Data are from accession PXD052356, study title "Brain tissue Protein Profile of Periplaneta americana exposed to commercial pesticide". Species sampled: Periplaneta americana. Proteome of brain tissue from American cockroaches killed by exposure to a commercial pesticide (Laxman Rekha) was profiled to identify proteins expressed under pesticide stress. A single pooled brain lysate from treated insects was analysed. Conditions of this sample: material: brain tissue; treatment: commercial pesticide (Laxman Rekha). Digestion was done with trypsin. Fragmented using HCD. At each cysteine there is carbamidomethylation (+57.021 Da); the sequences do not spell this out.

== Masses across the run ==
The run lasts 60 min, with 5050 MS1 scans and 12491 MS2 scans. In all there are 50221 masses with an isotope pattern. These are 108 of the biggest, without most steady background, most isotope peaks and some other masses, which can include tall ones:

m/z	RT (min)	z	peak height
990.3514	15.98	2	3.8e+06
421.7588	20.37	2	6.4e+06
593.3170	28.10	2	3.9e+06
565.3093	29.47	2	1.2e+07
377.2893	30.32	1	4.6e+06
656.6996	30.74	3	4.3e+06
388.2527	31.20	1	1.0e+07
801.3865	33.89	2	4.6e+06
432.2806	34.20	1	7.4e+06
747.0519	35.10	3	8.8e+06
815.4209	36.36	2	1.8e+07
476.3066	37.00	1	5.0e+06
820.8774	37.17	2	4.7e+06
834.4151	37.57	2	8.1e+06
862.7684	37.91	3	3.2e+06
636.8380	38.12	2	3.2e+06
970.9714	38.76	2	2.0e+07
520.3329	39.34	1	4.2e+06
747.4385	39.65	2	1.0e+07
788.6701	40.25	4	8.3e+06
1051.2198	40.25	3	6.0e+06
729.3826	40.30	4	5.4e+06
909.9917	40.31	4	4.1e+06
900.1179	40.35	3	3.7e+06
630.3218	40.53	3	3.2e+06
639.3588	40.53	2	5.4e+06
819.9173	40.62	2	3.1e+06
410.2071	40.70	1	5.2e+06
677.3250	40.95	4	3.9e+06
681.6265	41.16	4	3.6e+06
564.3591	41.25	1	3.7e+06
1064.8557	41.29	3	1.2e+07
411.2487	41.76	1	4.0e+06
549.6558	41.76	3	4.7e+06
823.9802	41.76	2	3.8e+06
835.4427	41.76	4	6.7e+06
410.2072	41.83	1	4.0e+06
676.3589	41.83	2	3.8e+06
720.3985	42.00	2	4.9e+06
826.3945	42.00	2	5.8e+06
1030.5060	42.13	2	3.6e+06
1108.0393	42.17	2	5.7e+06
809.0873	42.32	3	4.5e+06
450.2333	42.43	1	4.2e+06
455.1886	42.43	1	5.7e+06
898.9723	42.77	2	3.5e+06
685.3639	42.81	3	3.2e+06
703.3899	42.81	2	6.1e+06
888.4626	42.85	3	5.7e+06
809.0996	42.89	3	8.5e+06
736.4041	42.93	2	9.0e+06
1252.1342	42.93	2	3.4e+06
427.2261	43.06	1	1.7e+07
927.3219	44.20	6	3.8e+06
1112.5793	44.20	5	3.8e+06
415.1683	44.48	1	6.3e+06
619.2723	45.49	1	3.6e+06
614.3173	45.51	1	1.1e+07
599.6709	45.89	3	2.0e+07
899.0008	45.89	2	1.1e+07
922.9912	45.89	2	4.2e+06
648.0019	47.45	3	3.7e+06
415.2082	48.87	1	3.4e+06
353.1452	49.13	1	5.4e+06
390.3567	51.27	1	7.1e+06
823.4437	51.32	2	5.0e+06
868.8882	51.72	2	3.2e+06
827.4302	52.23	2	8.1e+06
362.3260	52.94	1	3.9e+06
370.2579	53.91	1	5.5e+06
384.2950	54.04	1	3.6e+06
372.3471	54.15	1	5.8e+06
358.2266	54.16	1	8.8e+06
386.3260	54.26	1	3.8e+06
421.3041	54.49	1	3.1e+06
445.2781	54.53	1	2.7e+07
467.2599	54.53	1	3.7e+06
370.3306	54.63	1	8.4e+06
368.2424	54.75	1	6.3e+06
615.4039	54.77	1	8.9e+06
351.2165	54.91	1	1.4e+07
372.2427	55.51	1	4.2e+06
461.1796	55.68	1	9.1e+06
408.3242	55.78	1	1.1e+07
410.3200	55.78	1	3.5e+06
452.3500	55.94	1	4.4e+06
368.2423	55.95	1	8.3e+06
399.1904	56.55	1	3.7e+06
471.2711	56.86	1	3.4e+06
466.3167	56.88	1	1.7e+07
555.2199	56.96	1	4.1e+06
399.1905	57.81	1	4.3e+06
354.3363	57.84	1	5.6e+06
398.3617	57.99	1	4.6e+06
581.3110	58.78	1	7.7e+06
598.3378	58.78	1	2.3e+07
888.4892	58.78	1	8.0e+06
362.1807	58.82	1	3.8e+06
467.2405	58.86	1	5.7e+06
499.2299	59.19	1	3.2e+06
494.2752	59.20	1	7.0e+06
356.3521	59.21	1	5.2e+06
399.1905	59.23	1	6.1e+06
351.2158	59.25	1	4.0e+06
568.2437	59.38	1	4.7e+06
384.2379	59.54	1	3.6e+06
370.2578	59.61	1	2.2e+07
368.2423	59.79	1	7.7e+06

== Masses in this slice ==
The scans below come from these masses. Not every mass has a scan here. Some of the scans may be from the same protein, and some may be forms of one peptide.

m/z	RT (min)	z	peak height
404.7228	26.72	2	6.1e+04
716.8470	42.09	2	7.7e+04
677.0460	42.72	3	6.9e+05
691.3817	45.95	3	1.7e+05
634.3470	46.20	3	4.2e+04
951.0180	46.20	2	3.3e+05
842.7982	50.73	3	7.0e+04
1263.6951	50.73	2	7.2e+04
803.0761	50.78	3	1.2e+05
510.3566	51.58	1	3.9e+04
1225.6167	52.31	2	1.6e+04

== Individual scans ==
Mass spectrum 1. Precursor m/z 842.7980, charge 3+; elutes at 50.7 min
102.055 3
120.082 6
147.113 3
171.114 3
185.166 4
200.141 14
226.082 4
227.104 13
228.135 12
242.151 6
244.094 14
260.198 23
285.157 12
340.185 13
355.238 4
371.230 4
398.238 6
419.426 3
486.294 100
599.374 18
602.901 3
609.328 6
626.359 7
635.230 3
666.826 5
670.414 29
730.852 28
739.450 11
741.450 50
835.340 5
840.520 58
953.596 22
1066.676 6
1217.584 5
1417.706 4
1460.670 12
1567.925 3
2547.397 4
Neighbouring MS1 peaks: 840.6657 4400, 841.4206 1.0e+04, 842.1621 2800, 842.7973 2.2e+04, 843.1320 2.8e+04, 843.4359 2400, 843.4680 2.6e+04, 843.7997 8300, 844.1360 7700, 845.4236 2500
Best hit: NLGLGK[+43.0058]LSDFENELLVAAIPELK
Confidence in the match: 90%
Source protein: Malate dehydrogenase, mitochondrial (A0A2P0XJ03)
Explained peaks: Imm-E = 102.06 | Imm-F = 120.08 | y1 = 147.11 | LG internal = 171.11 | a2 = 200.14 | EN-H2O internal = 226.08 | PE internal = 227.10 | b2 = 228.14 | VAA internal = 242.15 | EN internal = 244.09 | y2 = 260.20 | b3 = 285.16 | IPE internal = 340.19 | y7 2+ = 371.23 | b4 = 398.24 | y4 = 486.29 | y5 = 599.37 | b6-NH3 = 609.33 | b6 = 626.36 | y6 = 670.41 | b13 2+ = 730.85 | b7 = 739.45 | y7 = 741.45 | y8 = 840.52 | y9 = 953.60 | y10 = 1066.68

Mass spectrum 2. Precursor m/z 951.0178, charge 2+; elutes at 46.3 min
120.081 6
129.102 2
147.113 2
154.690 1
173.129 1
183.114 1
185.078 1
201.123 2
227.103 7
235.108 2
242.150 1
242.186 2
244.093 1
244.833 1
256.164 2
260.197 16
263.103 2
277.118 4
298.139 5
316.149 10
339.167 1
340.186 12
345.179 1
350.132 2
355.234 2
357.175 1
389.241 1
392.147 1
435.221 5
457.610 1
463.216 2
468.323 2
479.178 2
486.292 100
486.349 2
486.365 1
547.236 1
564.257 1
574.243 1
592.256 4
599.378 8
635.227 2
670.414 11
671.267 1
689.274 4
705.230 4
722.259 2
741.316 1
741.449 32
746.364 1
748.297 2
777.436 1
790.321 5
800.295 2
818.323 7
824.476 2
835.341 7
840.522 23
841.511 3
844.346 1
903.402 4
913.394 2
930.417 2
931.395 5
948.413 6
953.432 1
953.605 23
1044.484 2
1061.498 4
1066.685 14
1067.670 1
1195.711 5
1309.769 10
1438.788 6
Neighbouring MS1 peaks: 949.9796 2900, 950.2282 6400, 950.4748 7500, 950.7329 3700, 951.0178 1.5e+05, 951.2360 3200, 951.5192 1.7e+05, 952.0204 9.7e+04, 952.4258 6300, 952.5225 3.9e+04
Against scan 1, the neutral mass is about 625.35 Da lighter. Recurring here: scan 1's y2, y4, y5, y6, y7, y8, y9 and y10.
Best hit: LSDFENELLVAAIPELK
Confidence in the match: 99%
Source protein: Malate dehydrogenase, mitochondrial (A0A2P0XJ03)
Explained peaks: Imm-F = 120.08 | y1-H2O = 129.10 | y1 = 147.11 | a2 = 173.13 | b2-H2O = 183.11 | b2 = 201.12 | PE internal = 227.10 | DF-CO internal = 235.11 | VAA internal = 242.15 | y2-H2O = 242.19 | EN internal = 244.09 | AAI internal = 256.16 | y2 = 260.20 | DF internal = 263.10 | FE internal = 277.12 | b3-H2O = 298.14 | b3 = 316.15 | NEL-H2O internal = 339.17 | IPE internal = 340.19 | SDF internal = 350.13 | LVAA internal = 355.23 | NEL internal = 357.18 | y3 = 389.24 | DFE internal = 392.15 | a4 = 435.22 | b4 = 463.22 | SDFE internal = 479.18 | y4 = 486.29 | b5-H2O = 574.24 | b5 = 592.26 | y5 = 599.38 | y6 = 670.41 | b6-NH3 = 689.27 | y7 = 741.45 | b7-NH3 = 818.32 | b7 = 835.34 | y8 = 840.52 | b8-H2O = 930.42 | b8-NH3 = 931.40 | b8 = 948.41 | y9 = 953.61 | b9-NH3 = 1044.48 | b9 = 1061.50 | y10 = 1066.69 | y11 = 1195.71 | y12 = 1309.77 | y13 = 1438.79

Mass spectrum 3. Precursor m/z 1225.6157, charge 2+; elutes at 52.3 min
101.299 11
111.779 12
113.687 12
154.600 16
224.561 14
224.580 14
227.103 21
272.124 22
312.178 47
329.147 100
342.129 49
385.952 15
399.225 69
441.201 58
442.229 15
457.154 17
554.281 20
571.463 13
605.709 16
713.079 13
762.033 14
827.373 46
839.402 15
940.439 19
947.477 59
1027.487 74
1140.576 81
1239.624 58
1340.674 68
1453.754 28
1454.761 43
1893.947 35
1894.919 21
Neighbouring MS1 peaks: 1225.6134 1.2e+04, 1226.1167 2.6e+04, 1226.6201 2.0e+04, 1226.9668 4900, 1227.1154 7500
Best hit: [+43.0058]-DLGLDPEDVLTVLSLWEAEHR
Confidence in the match: 70%
Other contenders: something unlisted (confidence 30%)
Source protein: Uncharacterized protein (ANN_09226, A0ABQ8TKT8), if the peptide is right
Explained peaks: PE internal = 227.10 | b2 = 272.12 | y2 = 312.18 | b3 = 329.15 | DPE internal = 342.13 | b4 = 442.23 | DPED internal = 457.15 | PEDVL internal = 554.28 | y6 = 827.37 | y7 = 940.44 | y16 2+ = 947.48 | y8 = 1027.49 | y9 = 1140.58 | y10 = 1239.62 | y11 = 1340.67 | y12 = 1453.75 | y12 isotope = 1454.76 | y16 = 1893.95

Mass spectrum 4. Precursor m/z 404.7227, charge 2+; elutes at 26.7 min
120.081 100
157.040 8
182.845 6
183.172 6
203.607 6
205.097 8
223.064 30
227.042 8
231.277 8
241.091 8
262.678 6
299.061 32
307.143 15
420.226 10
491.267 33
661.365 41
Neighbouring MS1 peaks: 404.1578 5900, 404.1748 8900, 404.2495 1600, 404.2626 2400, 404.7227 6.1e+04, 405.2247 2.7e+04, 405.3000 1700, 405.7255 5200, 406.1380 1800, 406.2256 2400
Best hit: FGIALCK
Confidence in the match: 95%
Source protein: Malate dehydrogenase, mitochondrial (A0A2P0XJ03)
Explained peaks: Imm-F = 120.08 | b2 = 205.10 | y2 = 307.14 | y3 = 420.23 | y4 = 491.27 | y6 = 661.37

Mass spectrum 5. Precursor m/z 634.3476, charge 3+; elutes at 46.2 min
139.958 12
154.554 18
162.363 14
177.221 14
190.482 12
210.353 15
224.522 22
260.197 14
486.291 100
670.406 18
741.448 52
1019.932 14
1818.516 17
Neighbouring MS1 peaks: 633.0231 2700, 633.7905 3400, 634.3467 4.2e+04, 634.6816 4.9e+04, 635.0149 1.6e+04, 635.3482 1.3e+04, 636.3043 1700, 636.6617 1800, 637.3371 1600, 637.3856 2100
Same neutral mass as scan 2, at another charge and at about the same time. Recurring here: that scan's y2, y4, y6 and y7.
Best hit: LSDFENELLVAAIPELK
Confidence in the match: 90%
Source protein: Malate dehydrogenase, mitochondrial (A0A2P0XJ03)
Explained peaks: y2 = 260.20 | y4 = 486.29 | y6 = 670.41 | y7 = 741.45

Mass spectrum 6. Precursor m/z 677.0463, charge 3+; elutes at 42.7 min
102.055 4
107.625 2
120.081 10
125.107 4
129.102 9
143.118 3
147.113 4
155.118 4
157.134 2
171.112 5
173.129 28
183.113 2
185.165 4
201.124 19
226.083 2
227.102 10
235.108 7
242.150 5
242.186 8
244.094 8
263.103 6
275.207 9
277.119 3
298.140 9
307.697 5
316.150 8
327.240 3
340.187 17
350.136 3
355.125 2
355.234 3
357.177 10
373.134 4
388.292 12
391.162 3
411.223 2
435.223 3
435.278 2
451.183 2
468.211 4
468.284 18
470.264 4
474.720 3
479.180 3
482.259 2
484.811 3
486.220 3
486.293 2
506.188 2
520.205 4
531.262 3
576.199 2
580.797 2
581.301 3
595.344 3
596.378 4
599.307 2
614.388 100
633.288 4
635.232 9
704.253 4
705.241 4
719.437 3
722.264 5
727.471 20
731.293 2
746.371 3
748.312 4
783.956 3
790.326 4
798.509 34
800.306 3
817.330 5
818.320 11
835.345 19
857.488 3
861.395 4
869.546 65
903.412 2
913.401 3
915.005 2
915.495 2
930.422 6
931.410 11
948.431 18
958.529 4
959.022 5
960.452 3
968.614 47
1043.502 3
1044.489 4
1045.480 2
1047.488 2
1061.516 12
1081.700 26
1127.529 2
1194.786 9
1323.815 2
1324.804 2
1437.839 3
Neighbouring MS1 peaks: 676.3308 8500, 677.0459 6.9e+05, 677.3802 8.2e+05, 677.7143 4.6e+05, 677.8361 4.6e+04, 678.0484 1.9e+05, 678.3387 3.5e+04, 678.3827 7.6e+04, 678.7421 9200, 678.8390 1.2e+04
Relative to scan 2, this peptide measures about 128.10 Da heavier. The peaks in common include that scan's b2, b3, b7, b8, b9 and y1. Moved by the same mass: that scan's y2 to 388.29 (y3 here), y4 to 614.39 (y5 here), y5 to 727.47 (y6 here), y6 to 798.51 (y7 here), y7 to 869.55 (y8 here).
Best hit: LSDFENELLVAAIPELKK
Confidence in the match: 99%
Source protein: Malate dehydrogenase, mitochondrial (A0A2P0XJ03)
Explained peaks: Imm-E = 102.06 | Imm-F = 120.08 | y1-H2O = 129.10 | VA-CO internal = 143.12 | y1 = 147.11 | VA internal = 171.11 | a2 = 173.13 | b2-H2O = 183.11 | b2 = 201.12 | EN-H2O internal = 226.08 | PE internal = 227.10 | DF-CO internal = 235.11 | VAA internal = 242.15 | LK internal = 242.19 | EN internal = 244.09 | DF internal = 263.10 | y2 = 275.21 | FE internal = 277.12 | b3-H2O = 298.14 | y5 2+ = 307.70 | b3 = 316.15 | IPE internal = 340.19 | SDF internal = 350.14 | ENE-H2O internal = 355.13 | y6-H2O 2+ = 355.23 | NEL internal = 357.18 | ENE internal = 373.13 | y3 = 388.29 | FEN internal = 391.16 | AIPE internal = 411.22 | y8 2+ = 435.28 | PELK internal = 468.28 | NELL internal = 470.26 | SDFE internal = 479.18 | y9 2+ = 484.81 | ENEL internal = 486.22 | DFEN internal = 506.19 | FENE internal = 520.21 | y5-H2O = 596.38 | y5 = 614.39 | y13 2+ = 719.44 | y6 = 727.47 | y14 2+ = 783.96 | y7 = 798.51 | b7-H2O = 817.33 | b7-NH3 = 818.32 | b7 = 835.35 | y15 2+ = 857.49 | y8 = 869.55 | y16 2+ = 915.01 | b8-H2O = 930.42 | b8-NH3 = 931.41 | b8 = 948.43 | y17 2+ = 958.53 | y9 = 968.61 | b9-H2O = 1043.50 | b9-NH3 = 1044.49 | b9 = 1061.52 | y10 = 1081.70 | y11 = 1194.79 | y12 = 1323.82

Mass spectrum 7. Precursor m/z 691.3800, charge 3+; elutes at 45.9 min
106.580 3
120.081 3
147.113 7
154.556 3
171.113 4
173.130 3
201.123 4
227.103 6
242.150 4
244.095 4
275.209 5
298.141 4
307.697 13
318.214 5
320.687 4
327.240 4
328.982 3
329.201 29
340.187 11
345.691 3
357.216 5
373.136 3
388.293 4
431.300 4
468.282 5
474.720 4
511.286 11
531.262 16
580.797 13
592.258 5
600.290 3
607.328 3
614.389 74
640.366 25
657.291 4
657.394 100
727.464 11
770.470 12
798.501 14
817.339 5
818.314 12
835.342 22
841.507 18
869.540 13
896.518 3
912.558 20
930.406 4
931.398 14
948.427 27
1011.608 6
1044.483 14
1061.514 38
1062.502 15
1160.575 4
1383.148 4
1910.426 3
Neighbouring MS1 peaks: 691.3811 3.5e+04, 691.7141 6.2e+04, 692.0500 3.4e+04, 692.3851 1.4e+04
Against scan 6, the neutral mass is about 43.00 Da heavier. Shared peaks include scan 6's b2, b7, b8, b9 and y1. Shifted by that mass, divided by the ion's charge: that scan's y2 to 318.21, y3 to 431.30, y5 to 657.39, y5 2+ to 329.20, y6 to 770.47.
Best hit: LSDFENELLVAAIPELK[+43.0058]K
Confidence in the match: 90%
Source protein: Malate dehydrogenase, mitochondrial (A0A2P0XJ03)
Explained peaks: Imm-F = 120.08 | y1 = 147.11 | VA internal = 171.11 | a2 = 173.13 | b2 = 201.12 | PE internal = 227.10 | VAA internal = 242.15 | EN internal = 244.10 | b3-H2O = 298.14 | y2 = 318.21 | y5-NH3 2+ = 320.69 | y5 2+ = 329.20 | IPE internal = 340.19 | ENE internal = 373.14 | y3 = 431.30 | PELK[+43.0058] internal = 511.29 | b5 = 592.26 | y5-NH3 = 640.37 | y5 = 657.39 | y6 = 770.47 | b7-H2O = 817.34 | b7-NH3 = 818.31 | b7 = 835.34 | y7 = 841.51 | y8 = 912.56 | b8-H2O = 930.41 | b8-NH3 = 931.40 | b8 = 948.43 | y9 = 1011.61 | b9-NH3 = 1044.48 | b9 = 1061.51 | b10 = 1160.58

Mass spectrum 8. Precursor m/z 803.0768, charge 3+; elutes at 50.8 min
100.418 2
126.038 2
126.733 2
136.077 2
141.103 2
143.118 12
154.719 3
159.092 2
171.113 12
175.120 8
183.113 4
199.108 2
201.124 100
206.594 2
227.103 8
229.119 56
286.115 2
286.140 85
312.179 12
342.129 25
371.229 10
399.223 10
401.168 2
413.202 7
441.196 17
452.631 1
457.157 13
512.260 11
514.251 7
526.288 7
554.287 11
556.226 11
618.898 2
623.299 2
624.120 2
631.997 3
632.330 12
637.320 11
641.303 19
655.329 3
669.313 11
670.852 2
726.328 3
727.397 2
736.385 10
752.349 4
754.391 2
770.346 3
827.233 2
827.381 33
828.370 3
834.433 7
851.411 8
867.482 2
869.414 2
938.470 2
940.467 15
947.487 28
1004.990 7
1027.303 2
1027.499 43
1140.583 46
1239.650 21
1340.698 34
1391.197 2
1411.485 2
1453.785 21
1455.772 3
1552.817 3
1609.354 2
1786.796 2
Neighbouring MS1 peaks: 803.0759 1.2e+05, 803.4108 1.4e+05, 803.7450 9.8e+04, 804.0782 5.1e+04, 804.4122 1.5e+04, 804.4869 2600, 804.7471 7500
Best hit: DLGLDPEDVLTVLSLWEAEHR
Confidence in the match: 99%
Source protein: Uncharacterized protein (ANN_09226, A0ABQ8TKT8)
Explained peaks: LG-CO internal = 143.12 | Imm-W = 159.09 | LG internal = 171.11 | y1 = 175.12 | PE-CO internal = 199.11 | a2 = 201.12 | PE internal = 227.10 | b2 = 229.12 | b3 = 286.14 | y2 = 312.18 | DPE internal = 342.13 | a4 = 371.23 | b4 = 399.22 | PEDV internal = 441.20 | DPED internal = 457.16 | y4 = 512.26 | b5 = 514.25 | PEDVL internal = 554.29 | y5 = 641.30 | PEDVLT internal = 655.33 | y11 2+ = 670.85 | y12 2+ = 727.40 | y6 = 827.38 | y7 = 940.47 | y16 2+ = 947.49 | y8 = 1027.50 | y9 = 1140.58 | y10 = 1239.65 | y11 = 1340.70 | y12 = 1453.79

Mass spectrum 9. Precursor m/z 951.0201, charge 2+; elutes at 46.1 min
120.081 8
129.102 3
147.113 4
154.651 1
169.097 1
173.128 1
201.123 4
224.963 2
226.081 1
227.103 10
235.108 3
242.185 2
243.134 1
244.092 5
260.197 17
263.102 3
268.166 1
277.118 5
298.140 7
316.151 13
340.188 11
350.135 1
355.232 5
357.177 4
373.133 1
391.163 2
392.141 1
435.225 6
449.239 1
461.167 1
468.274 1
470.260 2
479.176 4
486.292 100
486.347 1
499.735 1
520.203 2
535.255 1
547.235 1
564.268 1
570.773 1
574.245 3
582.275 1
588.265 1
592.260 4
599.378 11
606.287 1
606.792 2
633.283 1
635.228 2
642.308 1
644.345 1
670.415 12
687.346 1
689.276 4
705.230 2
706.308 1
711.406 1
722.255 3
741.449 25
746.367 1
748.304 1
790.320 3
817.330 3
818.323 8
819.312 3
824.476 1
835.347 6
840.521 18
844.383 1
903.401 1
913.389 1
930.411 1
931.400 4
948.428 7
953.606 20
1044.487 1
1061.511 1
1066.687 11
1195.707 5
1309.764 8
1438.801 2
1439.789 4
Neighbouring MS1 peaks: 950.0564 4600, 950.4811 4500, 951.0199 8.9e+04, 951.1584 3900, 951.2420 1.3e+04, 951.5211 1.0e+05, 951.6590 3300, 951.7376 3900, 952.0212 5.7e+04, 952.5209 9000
Same precursor as scan 2 and at about the same time. Recurring here: scan 2's y5, y6, y7, y8, y9, y10, y12 and y13.
Best hit: LSDFENELLVAAIPELK
Confidence in the match: 99%
Source protein: Malate dehydrogenase, mitochondrial (A0A2P0XJ03)
Explained peaks: Imm-F = 120.08 | y1-H2O = 129.10 | y1 = 147.11 | a2 = 173.13 | b2 = 201.12 | EN-H2O internal = 226.08 | PE internal = 227.10 | DF-CO internal = 235.11 | y2-H2O = 242.19 | EL internal = 243.13 | EN internal = 244.09 | y2 = 260.20 | DF internal = 263.10 | FE internal = 277.12 | b3-H2O = 298.14 | b3 = 316.15 | IPE internal = 340.19 | SDF internal = 350.14 | LVAA internal = 355.23 | NEL internal = 357.18 | ENE internal = 373.13 | FEN internal = 391.16 | y4-H2O = 468.27 | NELL internal = 470.26 | SDFE internal = 479.18 | y4 = 486.29 | FENE internal = 520.20 | a5 = 564.27 | b5-H2O = 574.25 | b5 = 592.26 | y5 = 599.38 | y6 = 670.42 | b6-NH3 = 689.28 | b6 = 706.31 | y13-NH3 2+ = 711.41 | y7 = 741.45 | b7-H2O = 817.33 | b7-NH3 = 818.32 | b7 = 835.35 | y8 = 840.52 | b8-H2O = 930.41 | b8-NH3 = 931.40 | b8 = 948.43 | y9 = 953.61 | b9-NH3 = 1044.49 | b9 = 1061.51 | y10 = 1066.69 | y12 = 1309.76 | y13 = 1438.80

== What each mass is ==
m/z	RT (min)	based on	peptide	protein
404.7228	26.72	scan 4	FGIALCK	Malate dehydrogenase, mitochondrial (A0A2P0XJ03)
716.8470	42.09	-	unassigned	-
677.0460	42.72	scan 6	LSDFENELLVAAIPELKK	Malate dehydrogenase, mitochondrial (A0A2P0XJ03)
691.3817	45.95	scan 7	LSDFENELLVAAIPELK[+43.0058]K	Malate dehydrogenase, mitochondrial (A0A2P0XJ03)
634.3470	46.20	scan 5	LSDFENELLVAAIPELK	Malate dehydrogenase, mitochondrial (A0A2P0XJ03)
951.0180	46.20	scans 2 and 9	LSDFENELLVAAIPELK	Malate dehydrogenase, mitochondrial (A0A2P0XJ03)
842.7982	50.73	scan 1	NLGLGK[+43.0058]LSDFENELLVAAIPELK	Malate dehydrogenase, mitochondrial (A0A2P0XJ03)
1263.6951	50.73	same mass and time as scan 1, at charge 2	NLGLGK[+43.0058]LSDFENELLVAAIPELK	Malate dehydrogenase, mitochondrial (A0A2P0XJ03)
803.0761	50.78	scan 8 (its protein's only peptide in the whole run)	DLGLDPEDVLTVLSLWEAEHR	Uncharacterized protein (A0ABQ8TKT8) (rests on one peptide)
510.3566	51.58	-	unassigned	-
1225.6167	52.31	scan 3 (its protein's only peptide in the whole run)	[+43.0058]-DLGLDPEDVLTVLSLWEAEHR (uncertain)	Uncharacterized protein (A0ABQ8TKT8), if the peptide is right (rests on one peptide)

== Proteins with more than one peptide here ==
- Scans 1, 2, 4, 5, 6, 7 and 9: 4 peptides of Malate dehydrogenase, mitochondrial (A0A2P0XJ03). These scans cover residues 262-268 and 306-329 of its 341 residues.